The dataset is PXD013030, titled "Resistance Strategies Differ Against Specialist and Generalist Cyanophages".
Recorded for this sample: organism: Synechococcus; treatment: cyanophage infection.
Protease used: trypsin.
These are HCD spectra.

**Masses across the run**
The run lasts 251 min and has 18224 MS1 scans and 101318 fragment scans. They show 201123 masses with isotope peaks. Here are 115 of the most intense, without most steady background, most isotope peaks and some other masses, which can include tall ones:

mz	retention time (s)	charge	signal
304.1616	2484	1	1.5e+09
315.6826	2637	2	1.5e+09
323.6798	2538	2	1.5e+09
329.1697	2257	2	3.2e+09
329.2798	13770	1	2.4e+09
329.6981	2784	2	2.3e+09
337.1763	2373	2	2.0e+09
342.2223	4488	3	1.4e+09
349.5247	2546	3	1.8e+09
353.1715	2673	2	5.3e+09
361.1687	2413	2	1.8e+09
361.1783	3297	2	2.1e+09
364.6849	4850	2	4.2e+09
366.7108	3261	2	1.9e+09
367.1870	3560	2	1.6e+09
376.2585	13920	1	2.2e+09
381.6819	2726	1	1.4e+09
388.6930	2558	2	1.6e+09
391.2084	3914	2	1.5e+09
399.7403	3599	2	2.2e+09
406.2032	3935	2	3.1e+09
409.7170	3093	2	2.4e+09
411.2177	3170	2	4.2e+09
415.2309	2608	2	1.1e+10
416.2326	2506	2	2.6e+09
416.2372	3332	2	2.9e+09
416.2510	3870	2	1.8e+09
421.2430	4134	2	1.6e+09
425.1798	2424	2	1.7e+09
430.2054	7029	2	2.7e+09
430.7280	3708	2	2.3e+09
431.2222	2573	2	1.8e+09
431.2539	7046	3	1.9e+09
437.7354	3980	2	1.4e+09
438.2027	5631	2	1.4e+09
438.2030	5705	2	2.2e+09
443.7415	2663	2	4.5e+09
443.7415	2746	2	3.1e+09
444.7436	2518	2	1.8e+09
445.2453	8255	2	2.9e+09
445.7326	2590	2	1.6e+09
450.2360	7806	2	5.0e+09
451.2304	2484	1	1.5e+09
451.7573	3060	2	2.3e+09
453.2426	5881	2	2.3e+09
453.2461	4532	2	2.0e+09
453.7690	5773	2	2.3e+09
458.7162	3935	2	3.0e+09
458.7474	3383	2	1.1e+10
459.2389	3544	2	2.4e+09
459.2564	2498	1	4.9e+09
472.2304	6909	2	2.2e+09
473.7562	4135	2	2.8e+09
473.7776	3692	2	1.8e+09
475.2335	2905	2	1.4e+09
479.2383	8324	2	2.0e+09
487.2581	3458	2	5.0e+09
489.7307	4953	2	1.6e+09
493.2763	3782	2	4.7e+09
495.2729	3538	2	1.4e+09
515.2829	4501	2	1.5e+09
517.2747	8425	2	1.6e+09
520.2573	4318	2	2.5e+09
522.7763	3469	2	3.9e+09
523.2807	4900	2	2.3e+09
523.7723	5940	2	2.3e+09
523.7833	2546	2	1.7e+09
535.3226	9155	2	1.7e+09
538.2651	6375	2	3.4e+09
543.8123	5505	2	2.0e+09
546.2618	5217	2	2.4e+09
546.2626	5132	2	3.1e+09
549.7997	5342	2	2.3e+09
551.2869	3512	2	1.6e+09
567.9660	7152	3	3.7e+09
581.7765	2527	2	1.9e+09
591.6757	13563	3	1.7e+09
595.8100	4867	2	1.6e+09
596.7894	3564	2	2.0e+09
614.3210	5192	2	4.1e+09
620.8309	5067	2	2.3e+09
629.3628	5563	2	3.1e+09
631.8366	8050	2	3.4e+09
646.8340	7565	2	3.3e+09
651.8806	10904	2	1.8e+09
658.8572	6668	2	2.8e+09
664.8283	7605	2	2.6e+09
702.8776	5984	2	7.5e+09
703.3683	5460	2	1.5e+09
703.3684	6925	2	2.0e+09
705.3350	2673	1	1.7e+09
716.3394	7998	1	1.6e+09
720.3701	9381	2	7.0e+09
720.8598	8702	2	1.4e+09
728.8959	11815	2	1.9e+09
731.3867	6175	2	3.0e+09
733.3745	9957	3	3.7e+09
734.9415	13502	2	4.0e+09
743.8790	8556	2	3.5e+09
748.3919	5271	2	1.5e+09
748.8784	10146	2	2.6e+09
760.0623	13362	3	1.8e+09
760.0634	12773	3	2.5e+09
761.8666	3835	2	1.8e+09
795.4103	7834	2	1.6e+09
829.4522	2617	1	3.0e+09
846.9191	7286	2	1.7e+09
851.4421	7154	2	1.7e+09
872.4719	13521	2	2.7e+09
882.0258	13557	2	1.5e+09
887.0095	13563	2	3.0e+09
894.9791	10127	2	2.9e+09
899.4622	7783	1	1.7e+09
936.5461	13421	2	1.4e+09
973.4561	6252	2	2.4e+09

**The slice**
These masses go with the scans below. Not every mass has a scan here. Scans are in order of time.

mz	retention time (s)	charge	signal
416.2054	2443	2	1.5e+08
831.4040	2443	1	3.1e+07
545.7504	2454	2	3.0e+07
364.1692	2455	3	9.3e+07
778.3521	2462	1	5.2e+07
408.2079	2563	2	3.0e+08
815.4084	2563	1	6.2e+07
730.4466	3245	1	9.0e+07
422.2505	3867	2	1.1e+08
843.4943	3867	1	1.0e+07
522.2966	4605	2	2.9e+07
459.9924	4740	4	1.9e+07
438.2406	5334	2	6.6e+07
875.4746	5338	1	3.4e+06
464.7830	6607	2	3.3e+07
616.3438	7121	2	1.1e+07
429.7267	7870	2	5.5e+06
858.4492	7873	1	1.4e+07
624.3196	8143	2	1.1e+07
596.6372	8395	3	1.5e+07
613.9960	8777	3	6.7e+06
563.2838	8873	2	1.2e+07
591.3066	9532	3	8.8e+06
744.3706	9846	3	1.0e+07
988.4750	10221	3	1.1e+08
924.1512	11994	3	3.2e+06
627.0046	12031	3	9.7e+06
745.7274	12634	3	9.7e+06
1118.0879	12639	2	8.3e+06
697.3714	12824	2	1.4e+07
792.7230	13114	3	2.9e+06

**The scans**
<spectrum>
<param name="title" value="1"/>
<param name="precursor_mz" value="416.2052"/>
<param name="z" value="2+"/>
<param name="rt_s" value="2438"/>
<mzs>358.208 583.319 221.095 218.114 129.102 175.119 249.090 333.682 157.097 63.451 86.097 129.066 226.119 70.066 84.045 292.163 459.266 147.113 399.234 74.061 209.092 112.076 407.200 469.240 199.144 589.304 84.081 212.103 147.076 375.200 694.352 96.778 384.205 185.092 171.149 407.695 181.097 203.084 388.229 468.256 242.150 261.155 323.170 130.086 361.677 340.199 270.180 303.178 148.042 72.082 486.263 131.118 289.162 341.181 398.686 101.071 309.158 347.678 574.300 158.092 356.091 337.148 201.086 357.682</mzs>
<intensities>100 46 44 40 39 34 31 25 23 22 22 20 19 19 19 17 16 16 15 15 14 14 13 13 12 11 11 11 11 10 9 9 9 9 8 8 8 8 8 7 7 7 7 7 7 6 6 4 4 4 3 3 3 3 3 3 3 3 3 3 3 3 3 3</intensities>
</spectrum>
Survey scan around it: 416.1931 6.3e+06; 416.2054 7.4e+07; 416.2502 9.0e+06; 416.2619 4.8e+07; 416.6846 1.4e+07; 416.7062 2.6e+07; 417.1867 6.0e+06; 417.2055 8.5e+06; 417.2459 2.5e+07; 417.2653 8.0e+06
Explained peaks: 147.113 -> y1 | 261.155 -> y2 | 358.208 -> y3 | 486.263 -> y4 | 583.319 -> y5 | 292.163 -> y5(2+) | 249.090 -> b2 | 129.102 -> y1-18 | 130.086 -> y1-17 | 340.199 -> y3-18 | 341.181 -> y3-17 | 468.256 -> y4-18 | 469.240 -> y4-17 | 333.682 -> y6-18(2+) | 185.092 -> b2-64 | 221.095 -> a2 | 384.205 -> precursor-64(2+) | 407.200 -> precursor-18(2+) | 407.695 -> precursor-17(2+) | 323.170 -> PQP internal | 70.066 -> imm. P | 74.061 -> imm. T | 84.045 -> imm. Q-17 | 84.081 -> imm. K-17 | 101.071 -> imm. Q
Best hit: M[+15.9949]TPQPNK
Certainty: confident, 99%
Not ruled out: nothing close

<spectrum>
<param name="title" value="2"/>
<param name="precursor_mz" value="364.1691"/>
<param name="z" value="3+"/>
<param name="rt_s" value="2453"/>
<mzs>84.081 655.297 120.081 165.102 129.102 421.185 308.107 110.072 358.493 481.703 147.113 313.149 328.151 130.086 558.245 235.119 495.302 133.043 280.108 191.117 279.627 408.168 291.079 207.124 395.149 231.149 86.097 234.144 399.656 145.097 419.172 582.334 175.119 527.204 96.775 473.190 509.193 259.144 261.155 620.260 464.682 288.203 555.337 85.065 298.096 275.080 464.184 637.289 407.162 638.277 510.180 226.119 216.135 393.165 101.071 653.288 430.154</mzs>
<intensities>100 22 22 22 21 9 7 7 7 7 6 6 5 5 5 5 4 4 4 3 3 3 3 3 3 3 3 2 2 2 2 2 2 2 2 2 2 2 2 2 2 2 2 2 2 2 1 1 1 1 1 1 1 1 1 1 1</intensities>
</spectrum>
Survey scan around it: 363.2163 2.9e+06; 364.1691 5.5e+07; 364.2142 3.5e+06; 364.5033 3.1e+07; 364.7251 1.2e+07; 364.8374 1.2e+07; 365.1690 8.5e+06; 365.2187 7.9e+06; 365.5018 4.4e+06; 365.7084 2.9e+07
Explained peaks: 147.113 -> y1 | 261.155 -> y2 | 421.185 -> y3 | 558.245 -> y4 | 279.627 -> y4(2+) | 655.297 -> y5 | 328.151 -> y5(2+) | 408.168 -> y6(2+) | 481.703 -> y7(2+) | 129.102 -> y1-18 | 130.086 -> y1-17 | 638.277 -> y5-17 | 399.656 -> y6-17(2+) | 473.190 -> y7-17(2+) | 259.144 -> b2-17 | 419.172 -> b3-17 | 653.288 -> b5-17 | 407.162 -> b6-17(2+) | 464.184 -> b7-17(2+) | 358.493 -> precursor-17(3+) | 395.149 -> C[+57.0215]PH internal | 509.193 -> PHC[+57.0215]N internal | 84.081 -> imm. K-17 | 110.072 -> imm. H | 120.081 -> imm. F | 133.043 -> imm. C(cam) | 464.682 -> b7-17(2+)+i
Best hit: KFC[+57.0215]PHC[+57.0215]NK
Certainty: confident, 99%
Not ruled out: nothing close

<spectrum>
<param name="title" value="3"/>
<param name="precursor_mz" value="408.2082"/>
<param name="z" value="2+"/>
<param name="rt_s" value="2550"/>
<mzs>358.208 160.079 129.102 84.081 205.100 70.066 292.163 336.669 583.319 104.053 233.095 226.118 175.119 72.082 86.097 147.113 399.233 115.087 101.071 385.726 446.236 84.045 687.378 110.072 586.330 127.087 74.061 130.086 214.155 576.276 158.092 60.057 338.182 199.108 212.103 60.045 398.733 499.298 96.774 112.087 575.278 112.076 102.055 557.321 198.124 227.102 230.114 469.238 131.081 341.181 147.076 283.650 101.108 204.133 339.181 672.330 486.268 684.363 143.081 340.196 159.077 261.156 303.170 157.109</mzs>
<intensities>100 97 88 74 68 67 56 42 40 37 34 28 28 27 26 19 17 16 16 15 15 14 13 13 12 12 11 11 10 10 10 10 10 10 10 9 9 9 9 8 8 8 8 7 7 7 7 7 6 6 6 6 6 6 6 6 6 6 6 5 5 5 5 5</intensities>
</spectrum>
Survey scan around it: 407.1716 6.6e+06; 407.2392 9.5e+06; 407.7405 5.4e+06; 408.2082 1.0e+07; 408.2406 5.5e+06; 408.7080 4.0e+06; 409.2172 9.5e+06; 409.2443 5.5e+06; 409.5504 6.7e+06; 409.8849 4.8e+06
Relative to scan 1, the neutral mass is about 15.99 Da lighter. The peaks in common include that scan's y1, y2, y3, y4, y5 and y5(2+). Moved by the same mass: scan 1's b2 to 233.095.
Explained peaks: 147.113 -> y1 | 261.156 -> y2 | 358.208 -> y3 | 486.268 -> y4 | 583.319 -> y5 | 292.163 -> y5(2+) | 684.363 -> y6 | 233.095 -> b2 | 129.102 -> y1-18 | 130.086 -> y1-17 | 340.196 -> y3-18 | 341.181 -> y3-17 | 469.238 -> y4-17 | 283.650 -> y5-17(2+) | 205.100 -> a2 | 70.066 -> imm. P | 74.061 -> imm. T | 84.045 -> imm. Q-17 | 84.081 -> imm. K-17 | 101.071 -> imm. Q | 101.108 -> imm. K | 104.053 -> imm. M
Best hit: MTPQPNK
Certainty: confident, 99%
Not ruled out: nothing close

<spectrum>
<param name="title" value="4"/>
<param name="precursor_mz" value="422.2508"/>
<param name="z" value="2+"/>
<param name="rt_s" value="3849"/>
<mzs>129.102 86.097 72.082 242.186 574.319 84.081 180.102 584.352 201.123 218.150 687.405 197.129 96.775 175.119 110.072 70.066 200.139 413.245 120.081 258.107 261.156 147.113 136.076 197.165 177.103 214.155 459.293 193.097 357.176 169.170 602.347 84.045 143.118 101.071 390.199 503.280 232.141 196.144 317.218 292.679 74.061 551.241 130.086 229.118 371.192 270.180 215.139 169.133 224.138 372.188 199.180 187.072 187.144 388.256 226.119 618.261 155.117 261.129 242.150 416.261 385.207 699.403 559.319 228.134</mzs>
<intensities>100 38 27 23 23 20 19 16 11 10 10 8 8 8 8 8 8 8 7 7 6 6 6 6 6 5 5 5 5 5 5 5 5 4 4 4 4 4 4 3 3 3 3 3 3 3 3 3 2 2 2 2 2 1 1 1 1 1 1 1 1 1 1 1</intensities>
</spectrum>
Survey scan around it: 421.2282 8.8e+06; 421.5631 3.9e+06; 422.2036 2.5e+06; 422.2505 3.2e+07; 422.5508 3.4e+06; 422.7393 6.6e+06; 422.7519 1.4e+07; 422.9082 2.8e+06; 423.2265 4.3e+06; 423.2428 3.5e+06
Explained peaks: 147.113 -> y1 | 218.150 -> y2 | 317.218 -> y3 | 388.256 -> y4 | 459.293 -> y5 | 574.319 -> y6 | 687.405 -> y7 | 270.180 -> b2 | 385.207 -> b3 | 130.086 -> y1-17 | 200.139 -> y2-18 | 201.123 -> y2-17 | 129.102 -> a1 | 242.186 -> a2 | 413.245 -> precursor-18(2+) | 187.072 -> DA internal | 229.118 -> LD internal | 242.150 -> AAV internal | 258.107 -> DAA internal | 357.176 -> DAAV internal | 371.192 -> LDAA internal | 72.082 -> imm. V | 84.081 -> imm. K-17 | 86.097 -> imm. L/I
Best hit: [+57.0215]-VLDAAVAK
Certainty: probable, 90%
Not ruled out: nothing close

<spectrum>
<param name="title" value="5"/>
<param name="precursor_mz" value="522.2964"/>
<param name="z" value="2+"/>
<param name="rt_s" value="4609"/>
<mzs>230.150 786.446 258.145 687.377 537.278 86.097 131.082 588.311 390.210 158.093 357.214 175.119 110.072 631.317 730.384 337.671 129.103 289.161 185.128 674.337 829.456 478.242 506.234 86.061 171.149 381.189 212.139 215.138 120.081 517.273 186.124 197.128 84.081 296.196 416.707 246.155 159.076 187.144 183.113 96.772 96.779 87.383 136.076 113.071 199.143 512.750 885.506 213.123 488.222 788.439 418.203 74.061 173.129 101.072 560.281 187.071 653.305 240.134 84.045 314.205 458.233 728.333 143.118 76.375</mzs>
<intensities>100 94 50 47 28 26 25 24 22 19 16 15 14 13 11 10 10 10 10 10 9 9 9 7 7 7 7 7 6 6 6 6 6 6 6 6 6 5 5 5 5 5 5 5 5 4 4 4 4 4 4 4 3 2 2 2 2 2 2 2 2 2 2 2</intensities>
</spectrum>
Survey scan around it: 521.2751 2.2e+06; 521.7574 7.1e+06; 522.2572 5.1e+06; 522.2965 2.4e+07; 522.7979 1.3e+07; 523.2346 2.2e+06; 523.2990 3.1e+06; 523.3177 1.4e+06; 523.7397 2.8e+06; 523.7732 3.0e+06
Explained peaks: 175.119 -> y1 | 289.161 -> y2 | 418.203 -> y3 | 517.273 -> y4 | 588.311 -> y5 | 687.377 -> y6 | 786.446 -> y7 | 885.506 -> y8 | 159.076 -> b1 | 258.145 -> b2 | 357.214 -> b3 | 158.093 -> y1-17 | 240.134 -> b2-18 | 131.082 -> a1 | 230.150 -> a2 | 171.149 -> VV-28 internal | 199.143 -> VV internal | 74.061 -> imm. T | 84.045 -> imm. E-18
Best hit: [+57.0215]-TVVVAVENR
Certainty: likely, 80%
Not ruled out: none of these (unlikely, 20%)

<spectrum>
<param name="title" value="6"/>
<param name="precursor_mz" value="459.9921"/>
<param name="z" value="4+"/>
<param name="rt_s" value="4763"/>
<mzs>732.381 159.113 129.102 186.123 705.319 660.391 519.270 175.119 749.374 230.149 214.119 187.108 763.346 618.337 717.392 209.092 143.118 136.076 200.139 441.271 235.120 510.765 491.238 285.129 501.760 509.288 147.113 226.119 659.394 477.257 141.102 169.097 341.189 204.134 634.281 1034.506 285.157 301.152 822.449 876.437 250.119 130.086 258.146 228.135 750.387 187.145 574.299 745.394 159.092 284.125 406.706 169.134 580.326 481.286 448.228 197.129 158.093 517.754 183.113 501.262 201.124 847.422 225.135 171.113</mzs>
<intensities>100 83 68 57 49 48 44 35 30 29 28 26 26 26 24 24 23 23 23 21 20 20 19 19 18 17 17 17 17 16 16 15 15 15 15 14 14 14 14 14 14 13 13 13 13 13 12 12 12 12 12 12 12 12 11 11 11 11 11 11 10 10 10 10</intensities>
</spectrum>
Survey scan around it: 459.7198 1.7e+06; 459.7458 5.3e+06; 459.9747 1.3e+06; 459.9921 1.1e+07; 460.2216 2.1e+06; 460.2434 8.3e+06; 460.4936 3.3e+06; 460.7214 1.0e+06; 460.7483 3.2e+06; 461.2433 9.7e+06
Explained peaks: nothing assigned
Best hit: no reliable match

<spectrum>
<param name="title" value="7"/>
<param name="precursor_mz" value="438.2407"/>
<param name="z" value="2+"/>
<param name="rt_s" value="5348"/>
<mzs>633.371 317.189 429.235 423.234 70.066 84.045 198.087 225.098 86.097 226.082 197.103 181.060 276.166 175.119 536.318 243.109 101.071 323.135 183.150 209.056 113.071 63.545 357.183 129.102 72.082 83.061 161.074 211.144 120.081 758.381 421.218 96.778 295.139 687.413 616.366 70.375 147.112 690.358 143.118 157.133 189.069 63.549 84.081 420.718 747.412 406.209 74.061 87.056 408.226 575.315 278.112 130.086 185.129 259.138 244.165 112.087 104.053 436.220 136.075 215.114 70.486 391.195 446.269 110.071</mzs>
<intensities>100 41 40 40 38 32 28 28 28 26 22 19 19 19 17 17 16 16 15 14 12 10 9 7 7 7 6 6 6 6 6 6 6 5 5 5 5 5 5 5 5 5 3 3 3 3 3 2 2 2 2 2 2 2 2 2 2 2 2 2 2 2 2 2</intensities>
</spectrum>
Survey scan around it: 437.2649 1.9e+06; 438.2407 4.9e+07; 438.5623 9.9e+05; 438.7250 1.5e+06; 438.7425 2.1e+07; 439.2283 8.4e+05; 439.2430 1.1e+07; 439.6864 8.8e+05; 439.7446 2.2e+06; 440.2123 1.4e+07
Explained peaks: 175.119 -> y1 | 276.166 -> y2 | 423.234 -> y3 | 536.318 -> y4 | 633.371 -> y5 | 317.189 -> y5(2+) | 747.412 -> y6 | 243.109 -> b2 | 259.138 -> y2-17 | 406.209 -> y3-17 | 225.098 -> b2-18 | 226.082 -> b2-17 | 323.135 -> b3-17 | 436.220 -> b4-17 | 101.071 -> a1 | 215.114 -> a2 | 429.235 -> precursor-18(2+) | 183.150 -> PL-28 internal | 211.144 -> PL internal | 70.066 -> imm. P | 74.061 -> imm. T | 84.045 -> imm. Q-17 | 86.097 -> imm. L/I | 87.056 -> imm. N | 112.087 -> imm. R-17 | 120.081 -> imm. F
Best hit: QNPLFTR
Certainty: confident, 99%
Not ruled out: nothing close

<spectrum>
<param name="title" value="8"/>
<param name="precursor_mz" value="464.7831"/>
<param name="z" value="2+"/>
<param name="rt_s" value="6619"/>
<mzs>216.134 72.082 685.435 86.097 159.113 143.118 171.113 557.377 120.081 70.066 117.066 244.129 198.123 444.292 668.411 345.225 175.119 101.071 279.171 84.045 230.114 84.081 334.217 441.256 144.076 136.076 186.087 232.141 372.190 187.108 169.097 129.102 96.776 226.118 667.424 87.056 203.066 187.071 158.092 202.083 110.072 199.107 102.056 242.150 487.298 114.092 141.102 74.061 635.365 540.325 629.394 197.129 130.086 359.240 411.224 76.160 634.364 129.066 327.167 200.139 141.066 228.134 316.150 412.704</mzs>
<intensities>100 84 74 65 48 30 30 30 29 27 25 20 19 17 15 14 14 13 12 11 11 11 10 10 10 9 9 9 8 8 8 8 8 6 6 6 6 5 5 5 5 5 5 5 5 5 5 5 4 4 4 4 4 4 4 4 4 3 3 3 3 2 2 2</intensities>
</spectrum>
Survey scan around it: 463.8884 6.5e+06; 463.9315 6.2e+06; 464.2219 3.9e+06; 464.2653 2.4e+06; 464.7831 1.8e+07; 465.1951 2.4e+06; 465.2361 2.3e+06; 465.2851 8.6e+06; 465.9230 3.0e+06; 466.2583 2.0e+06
Explained peaks: 175.119 -> y1 | 232.141 -> y2 | 345.225 -> y3 | 444.292 -> y4 | 557.377 -> y5 | 685.435 -> y6 | 244.129 -> b2 | 372.190 -> b3 | 158.092 -> y1-17 | 668.411 -> y6-17 | 226.118 -> b2-18 | 117.066 -> a1 | 216.134 -> a2 | 143.118 -> LG-28 internal | 171.113 -> LG internal | 200.139 -> VQ-28 internal | 228.134 -> VQ internal | 242.150 -> QL internal | 72.082 -> imm. V | 84.045 -> imm. Q-17 | 86.097 -> imm. L/I | 101.071 -> imm. Q
Best hit: [+57.0215]-SVQLVLGR
Certainty: likely, 65%
Not ruled out: none of these (unlikely, 35%)

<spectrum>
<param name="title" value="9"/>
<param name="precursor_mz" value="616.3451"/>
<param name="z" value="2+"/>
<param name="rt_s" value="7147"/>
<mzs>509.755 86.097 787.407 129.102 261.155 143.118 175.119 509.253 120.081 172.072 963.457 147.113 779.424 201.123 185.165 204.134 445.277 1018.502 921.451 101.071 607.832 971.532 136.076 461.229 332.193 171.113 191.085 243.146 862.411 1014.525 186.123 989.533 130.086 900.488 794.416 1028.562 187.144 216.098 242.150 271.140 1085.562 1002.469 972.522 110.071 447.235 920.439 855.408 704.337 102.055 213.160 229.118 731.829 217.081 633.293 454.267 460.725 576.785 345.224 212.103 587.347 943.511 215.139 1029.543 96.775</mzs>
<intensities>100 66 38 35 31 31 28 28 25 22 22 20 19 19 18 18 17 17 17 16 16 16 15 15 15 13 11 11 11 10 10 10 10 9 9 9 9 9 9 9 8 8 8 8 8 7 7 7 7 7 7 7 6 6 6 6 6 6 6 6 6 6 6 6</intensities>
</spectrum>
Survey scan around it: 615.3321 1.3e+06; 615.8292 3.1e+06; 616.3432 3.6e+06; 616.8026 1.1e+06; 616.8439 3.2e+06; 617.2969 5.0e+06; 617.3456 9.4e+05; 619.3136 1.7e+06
Explained peaks: 147.113 -> y1 | 204.134 -> y2 | 261.155 -> y3 | 332.193 -> y4 | 445.277 -> y5 | 787.407 -> b7 | 900.488 -> b8 | 971.532 -> b9 | 1028.562 -> b10 | 129.102 -> y1-18 | 130.086 -> y1-17 | 186.123 -> y2-18 | 243.146 -> y3-18 | 607.832 -> precursor-17(2+) | 242.150 -> LAG internal | 86.097 -> imm. L/I | 120.081 -> imm. F
Best hit: RITGPFDLAGGK
Certainty: probable, 85%
Not ruled out: none of these (unlikely, 15%)

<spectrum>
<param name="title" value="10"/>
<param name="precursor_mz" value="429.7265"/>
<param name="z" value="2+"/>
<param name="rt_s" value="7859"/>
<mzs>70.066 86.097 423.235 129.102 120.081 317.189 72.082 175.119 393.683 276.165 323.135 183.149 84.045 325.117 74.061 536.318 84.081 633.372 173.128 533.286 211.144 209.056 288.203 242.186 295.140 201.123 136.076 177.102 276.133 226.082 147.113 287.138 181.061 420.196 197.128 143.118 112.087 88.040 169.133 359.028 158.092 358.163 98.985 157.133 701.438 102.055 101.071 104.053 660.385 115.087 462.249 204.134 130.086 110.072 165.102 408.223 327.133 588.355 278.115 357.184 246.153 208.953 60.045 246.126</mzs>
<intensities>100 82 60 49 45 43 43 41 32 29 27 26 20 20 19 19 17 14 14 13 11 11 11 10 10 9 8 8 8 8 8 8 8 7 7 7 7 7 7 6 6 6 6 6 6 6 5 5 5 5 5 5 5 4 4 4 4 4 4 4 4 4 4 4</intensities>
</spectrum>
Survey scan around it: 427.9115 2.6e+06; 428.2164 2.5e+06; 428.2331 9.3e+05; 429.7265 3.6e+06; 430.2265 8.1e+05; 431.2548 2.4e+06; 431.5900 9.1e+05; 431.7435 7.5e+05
Relative to scan 7, the neutral mass is about 17.03 Da lighter. Shared peaks include scan 7's y1, y2, y3, y4, y5 and y5(2+). Moved by the same mass: scan 7's b2 to 226.082.
Explained peaks: 175.119 -> y1 | 276.165 -> y2 | 423.235 -> y3 | 536.318 -> y4 | 633.372 -> y5 | 317.189 -> y5(2+) | 226.082 -> b2 | 323.135 -> b3 | 158.092 -> y1-17 | 209.056 -> b2-17 | 84.045 -> a1 | 295.140 -> a3 | 183.149 -> PL-28 internal | 211.144 -> PL internal | 70.066 -> imm. P | 74.061 -> imm. T | 86.097 -> imm. L/I | 101.071 -> imm. Q | 112.087 -> imm. R-17 | 120.081 -> imm. F
Best hit: [-17.0265]-QNPLFTR
Certainty: confident, 99%
Not ruled out: nothing close

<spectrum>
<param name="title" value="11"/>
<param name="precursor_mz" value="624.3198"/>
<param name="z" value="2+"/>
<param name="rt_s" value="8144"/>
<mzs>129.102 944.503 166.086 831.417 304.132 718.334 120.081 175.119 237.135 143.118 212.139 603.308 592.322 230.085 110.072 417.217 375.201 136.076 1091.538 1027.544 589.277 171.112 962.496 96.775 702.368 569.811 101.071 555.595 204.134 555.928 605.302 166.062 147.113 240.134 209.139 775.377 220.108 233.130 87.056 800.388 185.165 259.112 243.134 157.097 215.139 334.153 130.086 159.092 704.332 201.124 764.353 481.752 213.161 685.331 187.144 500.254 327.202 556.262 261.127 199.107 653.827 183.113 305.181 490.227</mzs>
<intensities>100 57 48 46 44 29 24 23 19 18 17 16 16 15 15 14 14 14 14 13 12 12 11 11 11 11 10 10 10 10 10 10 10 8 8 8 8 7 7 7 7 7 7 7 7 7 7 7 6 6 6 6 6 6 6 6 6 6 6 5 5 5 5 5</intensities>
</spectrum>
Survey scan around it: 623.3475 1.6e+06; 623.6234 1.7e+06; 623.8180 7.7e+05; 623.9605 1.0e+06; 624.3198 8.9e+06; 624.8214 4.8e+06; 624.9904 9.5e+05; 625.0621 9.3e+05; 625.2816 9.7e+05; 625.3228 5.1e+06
Explained peaks: 175.119 -> y1 | 375.201 -> y3 | 490.227 -> y4 | 603.308 -> y5 | 718.334 -> y6 | 831.417 -> y7 | 944.503 -> y8 | 1091.538 -> y9 | 157.097 -> b1 | 304.132 -> b2 | 417.217 -> b3 | 1027.544 -> y9-64 | 240.134 -> b2-64 | 129.102 -> a1 | 592.322 -> precursor-64(2+) | 233.130 -> M[+15.9949]I-28 internal | 261.127 -> M[+15.9949]I internal
Best hit: [+57.0215]-VM[+15.9949]IIDLDAER
Certainty: probable, 90%
Not ruled out: nothing close

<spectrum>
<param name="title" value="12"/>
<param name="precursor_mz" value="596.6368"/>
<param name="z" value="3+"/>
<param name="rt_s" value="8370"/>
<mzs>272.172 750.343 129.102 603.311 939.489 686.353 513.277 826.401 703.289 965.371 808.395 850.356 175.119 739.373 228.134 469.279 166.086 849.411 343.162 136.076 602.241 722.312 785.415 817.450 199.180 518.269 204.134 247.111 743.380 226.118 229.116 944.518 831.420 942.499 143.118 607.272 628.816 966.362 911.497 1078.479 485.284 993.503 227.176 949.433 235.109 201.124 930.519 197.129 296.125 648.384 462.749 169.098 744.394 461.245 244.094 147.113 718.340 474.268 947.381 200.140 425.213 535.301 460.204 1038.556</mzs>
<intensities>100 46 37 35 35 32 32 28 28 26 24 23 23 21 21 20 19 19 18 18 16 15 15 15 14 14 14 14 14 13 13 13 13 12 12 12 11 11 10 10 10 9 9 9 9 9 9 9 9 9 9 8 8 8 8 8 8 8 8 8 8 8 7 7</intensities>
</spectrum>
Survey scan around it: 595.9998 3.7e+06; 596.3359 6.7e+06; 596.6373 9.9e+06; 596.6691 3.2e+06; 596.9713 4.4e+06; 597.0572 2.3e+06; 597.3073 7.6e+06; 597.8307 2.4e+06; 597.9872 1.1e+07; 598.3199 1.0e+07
Explained peaks: 175.119 -> y1 | 474.268 -> y4 | 603.311 -> y5 | 750.343 -> y6 | 849.411 -> y7 | 425.213 -> y7(2+) | 513.277 -> b4 | 739.373 -> b6 | 826.401 -> b7 | 939.489 -> b8 | 1038.556 -> b9 | 785.415 -> y7-64 | 686.353 -> y12-17(2+) | 808.395 -> b7-18 | 461.245 -> b8-18(2+) | 485.284 -> a4 | 911.497 -> a8
Best hit: RENLPESLVM[+15.9949]EEVAR
Certainty: confident, 99%
Not ruled out: nothing close

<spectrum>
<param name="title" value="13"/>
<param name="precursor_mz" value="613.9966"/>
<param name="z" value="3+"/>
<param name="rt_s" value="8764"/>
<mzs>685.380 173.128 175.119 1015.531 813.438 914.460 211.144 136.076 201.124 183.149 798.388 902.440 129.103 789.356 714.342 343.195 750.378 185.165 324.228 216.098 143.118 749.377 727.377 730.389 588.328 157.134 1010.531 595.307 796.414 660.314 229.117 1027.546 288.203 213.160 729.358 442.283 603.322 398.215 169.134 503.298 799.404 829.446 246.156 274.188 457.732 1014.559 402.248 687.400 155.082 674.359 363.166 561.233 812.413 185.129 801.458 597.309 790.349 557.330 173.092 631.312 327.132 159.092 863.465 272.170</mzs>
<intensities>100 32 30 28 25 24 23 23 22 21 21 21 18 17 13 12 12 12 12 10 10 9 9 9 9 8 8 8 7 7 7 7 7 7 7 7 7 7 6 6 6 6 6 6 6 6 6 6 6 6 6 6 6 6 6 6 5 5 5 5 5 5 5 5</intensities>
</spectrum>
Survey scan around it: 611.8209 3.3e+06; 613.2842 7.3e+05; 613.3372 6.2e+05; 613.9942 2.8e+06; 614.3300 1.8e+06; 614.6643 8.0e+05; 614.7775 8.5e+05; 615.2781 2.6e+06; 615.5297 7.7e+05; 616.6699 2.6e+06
Explained peaks: 175.119 -> y1 | 274.188 -> y2 | 402.248 -> y3 | 588.328 -> y4 | 813.438 -> y6 | 201.124 -> b2 | 557.330 -> b5 | 343.195 -> b6(2+) | 914.460 -> b8 | 457.732 -> b8(2+) | 1027.546 -> b9 | 796.414 -> y6-17 | 173.128 -> a2 | 229.117 -> LD internal | 159.092 -> imm. W
Best hit: SLDKLQNDIQPWQVR
Certainty: confident, 99%
Not ruled out: nothing close

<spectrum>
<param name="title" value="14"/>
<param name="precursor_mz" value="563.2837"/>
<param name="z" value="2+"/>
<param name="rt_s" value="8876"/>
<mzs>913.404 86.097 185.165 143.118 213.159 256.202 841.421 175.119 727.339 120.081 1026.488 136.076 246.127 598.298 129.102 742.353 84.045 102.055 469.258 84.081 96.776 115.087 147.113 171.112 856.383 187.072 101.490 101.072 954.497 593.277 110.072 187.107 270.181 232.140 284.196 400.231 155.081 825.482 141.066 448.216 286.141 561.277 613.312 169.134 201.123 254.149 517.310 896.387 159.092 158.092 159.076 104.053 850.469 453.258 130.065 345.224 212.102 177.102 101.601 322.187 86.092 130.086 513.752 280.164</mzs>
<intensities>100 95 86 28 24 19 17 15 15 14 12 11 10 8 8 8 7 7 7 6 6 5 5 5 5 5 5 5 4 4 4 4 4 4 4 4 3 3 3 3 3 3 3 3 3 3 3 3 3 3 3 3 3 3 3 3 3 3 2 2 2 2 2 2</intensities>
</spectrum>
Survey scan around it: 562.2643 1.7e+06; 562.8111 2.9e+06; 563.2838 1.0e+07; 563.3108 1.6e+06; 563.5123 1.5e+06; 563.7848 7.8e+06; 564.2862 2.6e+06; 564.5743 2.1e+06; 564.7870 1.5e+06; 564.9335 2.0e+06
Explained peaks: nothing assigned
Best hit: not identified

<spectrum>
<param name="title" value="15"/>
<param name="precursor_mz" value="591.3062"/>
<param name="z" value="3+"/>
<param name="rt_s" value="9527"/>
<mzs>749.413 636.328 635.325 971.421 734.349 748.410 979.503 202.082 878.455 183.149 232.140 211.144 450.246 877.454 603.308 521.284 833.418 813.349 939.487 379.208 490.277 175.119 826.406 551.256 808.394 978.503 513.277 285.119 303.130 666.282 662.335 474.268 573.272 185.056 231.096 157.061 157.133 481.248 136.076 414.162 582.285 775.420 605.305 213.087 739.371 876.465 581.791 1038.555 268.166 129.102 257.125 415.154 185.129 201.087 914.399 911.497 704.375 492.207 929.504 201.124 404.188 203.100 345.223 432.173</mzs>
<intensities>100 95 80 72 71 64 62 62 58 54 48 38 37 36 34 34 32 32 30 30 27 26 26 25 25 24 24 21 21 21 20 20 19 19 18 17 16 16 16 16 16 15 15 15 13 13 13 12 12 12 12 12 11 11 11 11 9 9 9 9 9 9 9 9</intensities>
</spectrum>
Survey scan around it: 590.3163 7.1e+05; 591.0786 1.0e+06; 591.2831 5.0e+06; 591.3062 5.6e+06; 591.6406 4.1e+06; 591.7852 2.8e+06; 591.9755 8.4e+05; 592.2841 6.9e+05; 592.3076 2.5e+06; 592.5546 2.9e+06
Relative to scan 12, the neutral mass is about 15.99 Da lighter. Recurring here: scan 12's b4, b6, b7, b8, b9, y1, y4 and y5. Moved by the same mass: scan 12's y6 to 734.349, y7 to 833.418.
Explained peaks: 175.119 -> y1 | 345.223 -> y3 | 474.268 -> y4 | 603.308 -> y5 | 734.349 -> y6 | 833.418 -> y7 | 581.791 -> y10(2+) | 513.277 -> b4 | 739.371 -> b6 | 826.406 -> b7 | 939.487 -> b8 | 1038.555 -> b9 | 573.272 -> y10-17(2+) | 911.497 -> a8
Best hit: RENLPESLVMEEVAR
Certainty: confident, 98%
Not ruled out: nothing close

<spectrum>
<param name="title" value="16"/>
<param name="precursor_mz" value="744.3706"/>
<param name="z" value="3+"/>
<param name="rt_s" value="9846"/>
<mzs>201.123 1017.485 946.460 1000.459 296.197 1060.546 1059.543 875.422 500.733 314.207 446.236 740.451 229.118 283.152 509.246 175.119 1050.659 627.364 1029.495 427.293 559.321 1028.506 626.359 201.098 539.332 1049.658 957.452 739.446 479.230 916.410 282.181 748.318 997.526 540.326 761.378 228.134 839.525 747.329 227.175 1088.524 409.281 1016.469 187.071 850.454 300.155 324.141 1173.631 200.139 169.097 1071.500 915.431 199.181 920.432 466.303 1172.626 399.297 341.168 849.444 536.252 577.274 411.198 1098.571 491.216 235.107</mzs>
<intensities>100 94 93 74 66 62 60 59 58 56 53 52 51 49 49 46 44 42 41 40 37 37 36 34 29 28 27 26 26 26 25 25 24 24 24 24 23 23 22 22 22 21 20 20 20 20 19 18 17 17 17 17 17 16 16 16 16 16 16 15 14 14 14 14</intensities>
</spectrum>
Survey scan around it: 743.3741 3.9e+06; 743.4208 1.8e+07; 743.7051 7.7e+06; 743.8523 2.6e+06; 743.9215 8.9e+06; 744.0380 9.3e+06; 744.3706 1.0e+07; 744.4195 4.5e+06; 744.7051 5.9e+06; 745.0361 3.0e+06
Explained peaks: nothing assigned
Best hit: no reliable match

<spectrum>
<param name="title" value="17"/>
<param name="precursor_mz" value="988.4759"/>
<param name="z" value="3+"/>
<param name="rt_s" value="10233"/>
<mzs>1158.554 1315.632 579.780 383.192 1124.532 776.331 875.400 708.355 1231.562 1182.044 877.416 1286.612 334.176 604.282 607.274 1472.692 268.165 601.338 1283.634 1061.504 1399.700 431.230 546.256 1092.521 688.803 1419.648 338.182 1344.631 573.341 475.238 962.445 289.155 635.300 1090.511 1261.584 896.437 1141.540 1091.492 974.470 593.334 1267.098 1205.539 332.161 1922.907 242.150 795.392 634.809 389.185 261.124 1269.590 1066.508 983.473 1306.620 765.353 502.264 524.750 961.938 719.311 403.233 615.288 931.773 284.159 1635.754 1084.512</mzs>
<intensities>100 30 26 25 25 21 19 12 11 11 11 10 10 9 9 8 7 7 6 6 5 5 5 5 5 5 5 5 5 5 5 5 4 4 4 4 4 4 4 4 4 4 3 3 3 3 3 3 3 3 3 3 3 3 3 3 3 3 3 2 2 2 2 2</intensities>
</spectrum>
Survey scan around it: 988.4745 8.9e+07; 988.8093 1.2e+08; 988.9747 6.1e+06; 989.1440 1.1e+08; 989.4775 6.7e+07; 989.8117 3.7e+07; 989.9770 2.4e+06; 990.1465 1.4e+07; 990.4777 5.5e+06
Explained peaks: 338.182 -> y2 | 475.238 -> y3 | 604.282 -> y4 | 719.311 -> y5 | 776.331 -> y6 | 875.400 -> y7 | 974.470 -> y8 | 1158.554 -> y10 | 579.780 -> y10(2+) | 1286.612 -> y11 | 1399.700 -> y12 | 1922.907 -> y17 | 1124.532 -> y20(2+) | 1182.044 -> y21(2+) | 1267.098 -> y23(2+) | 1315.632 -> y24(2+) | 877.416 -> y24(3+) | 931.773 -> y25(3+) | 334.176 -> b3 | 431.230 -> b4 | 502.264 -> b5 | 601.338 -> b6 | 1269.590 -> y11-17 | 634.809 -> y11-18(2+) | 635.300 -> y11-17(2+) | 765.353 -> y13-17(2+) | 1306.620 -> y24-18(2+) | 403.233 -> a4 | 573.341 -> a6 | 242.150 -> LQ internal | 261.124 -> YP internal | 268.165 -> PAV internal | 284.159 -> P[+15.9949]AV internal | 332.161 -> YPA internal | 383.192 -> PAVD internal | 389.185 -> M[+15.9949]LQ internal
Best hit: GIYPAVDPLDSTSTM[+15.9949]LQP[+15.9949]AVVGDEHYR
Certainty: possible, 55%
Not ruled out: none of these (possible, 45%)

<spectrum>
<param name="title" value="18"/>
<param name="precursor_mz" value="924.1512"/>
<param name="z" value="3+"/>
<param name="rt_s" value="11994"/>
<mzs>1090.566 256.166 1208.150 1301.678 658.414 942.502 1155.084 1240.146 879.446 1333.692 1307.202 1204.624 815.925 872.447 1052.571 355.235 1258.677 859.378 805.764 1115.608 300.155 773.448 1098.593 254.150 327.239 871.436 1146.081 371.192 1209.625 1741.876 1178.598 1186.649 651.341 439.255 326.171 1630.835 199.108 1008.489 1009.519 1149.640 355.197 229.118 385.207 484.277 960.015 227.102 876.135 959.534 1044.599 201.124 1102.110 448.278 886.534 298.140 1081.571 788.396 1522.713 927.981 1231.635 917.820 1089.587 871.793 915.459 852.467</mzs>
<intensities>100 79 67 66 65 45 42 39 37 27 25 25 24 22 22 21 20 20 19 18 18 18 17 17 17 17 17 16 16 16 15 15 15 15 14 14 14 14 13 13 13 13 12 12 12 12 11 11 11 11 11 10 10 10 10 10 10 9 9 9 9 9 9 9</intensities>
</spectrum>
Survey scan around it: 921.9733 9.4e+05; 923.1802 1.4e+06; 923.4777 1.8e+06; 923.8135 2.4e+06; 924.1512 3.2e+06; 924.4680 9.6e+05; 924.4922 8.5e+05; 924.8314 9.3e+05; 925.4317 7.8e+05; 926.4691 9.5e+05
Explained peaks: 448.278 -> y4 | 658.414 -> y6 | 773.448 -> y7 | 886.534 -> y8 | 1044.599 -> y10 | 1204.624 -> y11 | 1301.678 -> y12 | 651.341 -> y12(2+) | 1009.519 -> y18(2+) | 852.467 -> b8 | 1741.876 -> y16-64
Best hit: TIAIQPEVILM[+15.9949]DEPC[+57.0215]SALDPISTLK
Certainty: probable, 90%
Not ruled out: nothing close

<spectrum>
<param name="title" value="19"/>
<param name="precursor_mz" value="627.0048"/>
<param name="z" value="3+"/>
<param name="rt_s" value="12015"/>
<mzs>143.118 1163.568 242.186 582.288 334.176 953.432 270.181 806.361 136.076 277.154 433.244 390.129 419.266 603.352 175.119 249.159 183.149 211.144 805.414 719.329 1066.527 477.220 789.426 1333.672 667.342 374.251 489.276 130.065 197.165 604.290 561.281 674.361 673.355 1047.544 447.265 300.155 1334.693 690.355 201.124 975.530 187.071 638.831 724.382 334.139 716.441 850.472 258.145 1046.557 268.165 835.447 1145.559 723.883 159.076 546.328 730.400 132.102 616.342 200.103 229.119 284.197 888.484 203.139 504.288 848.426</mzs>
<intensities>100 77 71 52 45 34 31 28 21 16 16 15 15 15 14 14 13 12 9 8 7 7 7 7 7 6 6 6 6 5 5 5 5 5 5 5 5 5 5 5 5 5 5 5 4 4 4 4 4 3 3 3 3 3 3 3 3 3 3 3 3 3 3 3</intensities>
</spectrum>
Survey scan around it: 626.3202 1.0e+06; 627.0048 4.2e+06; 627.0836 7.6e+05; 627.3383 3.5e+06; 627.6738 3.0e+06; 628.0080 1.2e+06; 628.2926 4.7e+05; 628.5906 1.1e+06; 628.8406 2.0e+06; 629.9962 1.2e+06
Explained peaks: 175.119 -> y1 | 374.251 -> y3 | 489.276 -> y4 | 719.329 -> y6 | 806.361 -> y7 | 953.432 -> y8 | 477.220 -> y8(2+) | 1163.568 -> y10 | 582.288 -> y10(2+) | 638.831 -> y11(2+) | 1333.672 -> y12 | 667.342 -> y12(2+) | 723.883 -> y13(2+) | 805.414 -> y14(2+) | 270.181 -> b2 | 433.244 -> b3 | 546.328 -> b4 | 603.352 -> b5 | 1145.559 -> y10-18 | 143.118 -> a1 | 242.186 -> a2 | 159.076 -> DA-28 internal | 183.149 -> LP-28 internal | 187.071 -> DA internal | 211.144 -> LP internal | 249.159 -> YL-28 internal | 268.165 -> GLP internal | 277.154 -> YL internal | 284.197 -> LGL internal | 334.176 -> YLG internal | 136.076 -> imm. Y | 724.382 -> y13(2+)+i
Best hit: [+57.0215]-IVYLGLPLFSDDDAKR
Certainty: likely, 70%
Not ruled out: none of these (unlikely, 30%)

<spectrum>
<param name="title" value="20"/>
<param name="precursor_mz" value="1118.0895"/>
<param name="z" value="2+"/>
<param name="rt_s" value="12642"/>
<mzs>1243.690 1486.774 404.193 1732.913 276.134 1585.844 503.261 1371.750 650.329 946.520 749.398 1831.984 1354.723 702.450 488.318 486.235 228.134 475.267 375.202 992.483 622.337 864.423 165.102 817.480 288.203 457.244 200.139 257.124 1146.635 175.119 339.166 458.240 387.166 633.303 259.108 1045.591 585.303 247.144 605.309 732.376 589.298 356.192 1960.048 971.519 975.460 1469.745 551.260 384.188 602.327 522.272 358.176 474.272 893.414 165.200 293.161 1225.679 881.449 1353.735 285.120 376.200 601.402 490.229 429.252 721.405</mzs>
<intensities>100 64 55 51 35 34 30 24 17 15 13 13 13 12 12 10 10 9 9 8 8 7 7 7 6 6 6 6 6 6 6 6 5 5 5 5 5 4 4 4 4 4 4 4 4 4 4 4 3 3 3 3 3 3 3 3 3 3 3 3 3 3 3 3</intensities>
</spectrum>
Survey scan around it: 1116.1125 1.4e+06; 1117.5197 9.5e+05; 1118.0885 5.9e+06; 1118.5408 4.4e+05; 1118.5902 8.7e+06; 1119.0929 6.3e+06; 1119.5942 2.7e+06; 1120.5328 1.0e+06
Explained peaks: 175.119 -> y1 | 288.203 -> y2 | 488.318 -> y4 | 601.402 -> y5 | 702.450 -> y6 | 817.480 -> y7 | 946.520 -> y8 | 1045.591 -> y9 | 1146.635 -> y10 | 1243.690 -> y11 | 1371.750 -> y12 | 1486.774 -> y13 | 1585.844 -> y14 | 1732.913 -> y15 | 1831.984 -> y16 | 1960.048 -> y17 | 276.134 -> b2 | 404.193 -> b3 | 503.261 -> b4 | 650.329 -> b5 | 749.398 -> b6 | 864.423 -> b7 | 992.483 -> b8 | 1225.679 -> y11-18 | 1353.735 -> y12-18 | 1354.723 -> y12-17 | 1469.745 -> y13-17 | 971.519 -> y17-18(2+) | 259.108 -> b2-17 | 387.166 -> b3-17 | 486.235 -> b4-17 | 633.303 -> b5-17 | 732.376 -> b6-17 | 975.460 -> b8-17 | 376.200 -> a3 | 475.267 -> a4 | 622.337 -> a5 | 721.405 -> a6 | 200.139 -> QV-28 internal | 228.134 -> QV internal | 247.144 -> VF internal | 257.124 -> QQ internal | 356.192 -> QQV internal | 375.202 -> QVF internal | 474.272 -> QVFV internal | 490.229 -> FVDQ internal
Best hit: FQQVFVDQPTVEDTISILR
Certainty: confident, 99%
Not ruled out: nothing close

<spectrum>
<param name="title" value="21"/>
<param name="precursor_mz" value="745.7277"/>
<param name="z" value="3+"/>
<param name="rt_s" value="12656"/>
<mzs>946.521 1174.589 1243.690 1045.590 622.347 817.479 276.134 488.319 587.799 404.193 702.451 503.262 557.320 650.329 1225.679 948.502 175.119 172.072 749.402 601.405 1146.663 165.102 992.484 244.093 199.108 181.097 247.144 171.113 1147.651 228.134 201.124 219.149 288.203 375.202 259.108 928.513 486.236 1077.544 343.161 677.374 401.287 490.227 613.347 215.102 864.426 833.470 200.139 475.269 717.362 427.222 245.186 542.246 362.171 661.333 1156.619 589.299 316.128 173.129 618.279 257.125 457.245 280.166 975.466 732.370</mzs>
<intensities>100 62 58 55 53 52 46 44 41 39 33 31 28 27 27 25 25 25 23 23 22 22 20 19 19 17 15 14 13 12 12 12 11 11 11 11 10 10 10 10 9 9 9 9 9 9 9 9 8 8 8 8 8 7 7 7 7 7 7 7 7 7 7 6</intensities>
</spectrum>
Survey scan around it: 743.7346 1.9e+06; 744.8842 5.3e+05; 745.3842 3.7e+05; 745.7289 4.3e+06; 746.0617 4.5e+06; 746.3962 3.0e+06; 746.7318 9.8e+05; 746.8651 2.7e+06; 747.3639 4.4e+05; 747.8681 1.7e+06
The same neutral mass as scan 20, in a different charge state and at about the same time. Shared peaks include scan 20's y2, y4, y5, y6, y7, y8, y9 and y11.
Explained peaks: 175.119 -> y1 | 288.203 -> y2 | 401.287 -> y3 | 488.319 -> y4 | 601.405 -> y5 | 702.451 -> y6 | 817.479 -> y7 | 946.521 -> y8 | 1045.590 -> y9 | 1243.690 -> y11 | 622.347 -> y11(2+) | 276.134 -> b2 | 404.193 -> b3 | 503.262 -> b4 | 650.329 -> b5 | 749.402 -> b6 | 864.426 -> b7 | 992.484 -> b8 | 928.513 -> y8-18 | 1225.679 -> y11-18 | 613.347 -> y11-18(2+) | 677.374 -> y12-18(2+) | 259.108 -> b2-17 | 486.236 -> b4-17 | 732.370 -> b6-17 | 975.466 -> b8-17 | 475.269 -> a4 | 171.113 -> PT-28 internal | 173.129 -> TV-28 internal | 181.097 -> PT-18 internal | 199.108 -> PT internal | 200.139 -> QV-28 internal | 201.124 -> TV internal | 215.102 -> VD internal | 219.149 -> VF-28 internal | 228.134 -> QV internal | 244.093 -> DQ internal | 247.144 -> VF internal | 257.125 -> QQ internal | 343.161 -> VDQ internal | 362.171 -> FVD internal | 375.202 -> QVF internal | 427.222 -> PTVE internal | 490.227 -> FVDQ internal | 542.246 -> PTVED internal
Best hit: FQQVFVDQPTVEDTISILR
Certainty: confident, 99%
Not ruled out: nothing close

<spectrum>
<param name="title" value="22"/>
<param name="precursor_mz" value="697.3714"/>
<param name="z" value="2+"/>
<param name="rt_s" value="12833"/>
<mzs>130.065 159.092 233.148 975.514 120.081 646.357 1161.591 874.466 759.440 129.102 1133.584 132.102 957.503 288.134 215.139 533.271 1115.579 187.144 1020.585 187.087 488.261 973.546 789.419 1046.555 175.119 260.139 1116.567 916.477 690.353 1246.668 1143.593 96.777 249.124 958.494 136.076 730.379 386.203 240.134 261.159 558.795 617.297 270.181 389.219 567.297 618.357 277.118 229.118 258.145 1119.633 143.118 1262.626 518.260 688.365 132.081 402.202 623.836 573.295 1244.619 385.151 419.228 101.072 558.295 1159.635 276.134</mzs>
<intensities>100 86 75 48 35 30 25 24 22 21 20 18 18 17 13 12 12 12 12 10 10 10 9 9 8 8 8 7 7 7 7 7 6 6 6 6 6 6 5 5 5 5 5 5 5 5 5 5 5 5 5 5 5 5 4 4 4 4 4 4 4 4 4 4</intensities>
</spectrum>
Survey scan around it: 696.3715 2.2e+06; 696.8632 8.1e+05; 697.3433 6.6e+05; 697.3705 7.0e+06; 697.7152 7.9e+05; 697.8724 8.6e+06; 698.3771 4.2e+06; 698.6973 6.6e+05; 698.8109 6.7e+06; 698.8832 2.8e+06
Explained peaks: 132.102 -> y1 | 233.148 -> y2 | 419.228 -> y3 | 258.145 -> b2 | 386.203 -> b4 | 533.271 -> b5 | 646.357 -> b6 | 759.440 -> b7 | 874.466 -> b8 | 975.514 -> b9 | 488.261 -> b9(2+) | 1161.591 -> b10 | 215.139 -> y2-18 | 617.297 -> y5-18 | 730.379 -> y6-18 | 240.134 -> b2-18 | 957.503 -> b9-18 | 958.494 -> b9-17 | 1143.593 -> b10-18 | 1244.619 -> b11-18 | 618.357 -> a6 | 688.365 -> precursor-18(2+) | 229.118 -> LD internal | 260.139 -> TW-28 internal | 261.159 -> FI internal | 276.134 -> GAF internal | 288.134 -> TW internal | 389.219 -> GAFI internal | 120.081 -> imm. F | 159.092 -> imm. W
Best hit: KEGAFILDTWTL
Certainty: confident, 99%
Not ruled out: nothing close

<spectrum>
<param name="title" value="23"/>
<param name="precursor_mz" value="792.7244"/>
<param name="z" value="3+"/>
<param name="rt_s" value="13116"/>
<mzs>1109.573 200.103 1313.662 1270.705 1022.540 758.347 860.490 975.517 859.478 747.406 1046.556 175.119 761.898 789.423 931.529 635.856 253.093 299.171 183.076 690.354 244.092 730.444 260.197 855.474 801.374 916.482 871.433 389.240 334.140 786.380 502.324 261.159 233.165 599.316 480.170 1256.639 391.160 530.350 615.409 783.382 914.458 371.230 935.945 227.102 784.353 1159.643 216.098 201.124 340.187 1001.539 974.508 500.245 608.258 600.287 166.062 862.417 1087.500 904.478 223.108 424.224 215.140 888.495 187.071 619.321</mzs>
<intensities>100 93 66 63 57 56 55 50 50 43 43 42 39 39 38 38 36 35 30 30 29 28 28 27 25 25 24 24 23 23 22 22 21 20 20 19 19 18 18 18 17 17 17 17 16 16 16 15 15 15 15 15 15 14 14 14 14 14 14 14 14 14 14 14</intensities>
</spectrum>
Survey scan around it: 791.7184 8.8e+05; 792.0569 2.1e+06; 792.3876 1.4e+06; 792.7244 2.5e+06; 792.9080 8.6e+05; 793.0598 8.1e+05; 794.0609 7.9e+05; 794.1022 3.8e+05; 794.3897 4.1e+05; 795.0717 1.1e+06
Explained peaks: 260.197 -> y2 | 389.240 -> y3 | 502.324 -> y4 | 615.409 -> y5 | 859.478 -> y7 | 1022.540 -> y8 | 1109.573 -> y9 | 1256.639 -> y10 | 1313.662 -> y11 | 200.103 -> b2 | 299.171 -> b3 | 500.245 -> b5 | 599.316 -> b6 | 801.374 -> b8 | 914.458 -> b9 | 371.230 -> y3-18 | 183.076 -> b2-17 | 784.353 -> b8-17 | 786.380 -> precursor-17(3+)
Best hit: AQVNSVSDLM[+15.9949]GFSYEDLLEIK selected as M+2
Certainty: confident, 99%
Not ruled out: nothing close

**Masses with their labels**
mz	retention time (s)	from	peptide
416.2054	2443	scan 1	M[+15.9949]TPQPNK
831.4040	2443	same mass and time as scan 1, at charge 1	M[+15.9949]TPQPNK
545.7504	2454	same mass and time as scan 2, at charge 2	KFC[+57.0215]PHC[+57.0215]NK
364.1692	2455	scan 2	KFC[+57.0215]PHC[+57.0215]NK
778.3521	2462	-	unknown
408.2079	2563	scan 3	MTPQPNK
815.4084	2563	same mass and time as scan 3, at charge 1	MTPQPNK
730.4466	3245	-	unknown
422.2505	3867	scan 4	[+57.0215]-VLDAAVAK
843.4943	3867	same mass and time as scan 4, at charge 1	[+57.0215]-VLDAAVAK
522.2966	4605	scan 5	[+57.0215]-TVVVAVENR (uncertain)
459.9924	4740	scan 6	unknown
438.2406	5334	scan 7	QNPLFTR
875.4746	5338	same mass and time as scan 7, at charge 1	QNPLFTR
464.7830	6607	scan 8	[+57.0215]-SVQLVLGR (uncertain)
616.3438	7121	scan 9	RITGPFDLAGGK
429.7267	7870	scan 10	[-17.0265]-QNPLFTR
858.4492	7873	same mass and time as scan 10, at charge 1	[-17.0265]-QNPLFTR
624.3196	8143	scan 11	[+57.0215]-VM[+15.9949]IIDLDAER
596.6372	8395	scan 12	RENLPESLVM[+15.9949]EEVAR
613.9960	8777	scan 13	SLDKLQNDIQPWQVR
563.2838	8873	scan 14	unknown
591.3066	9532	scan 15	RENLPESLVMEEVAR
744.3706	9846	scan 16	unknown
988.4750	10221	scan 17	GIYPAVDPLDSTSTM[+15.9949]LQP[+15.9949]AVVGDEHYR (uncertain)
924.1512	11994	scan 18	TIAIQPEVILM[+15.9949]DEPC[+57.0215]SALDPISTLK
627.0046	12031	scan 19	[+57.0215]-IVYLGLPLFSDDDAKR (uncertain)
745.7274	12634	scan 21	FQQVFVDQPTVEDTISILR
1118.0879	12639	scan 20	FQQVFVDQPTVEDTISILR
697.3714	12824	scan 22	KEGAFILDTWTL
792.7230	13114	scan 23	AQVNSVSDLM[+15.9949]GFSYEDLLEIK selected as M+2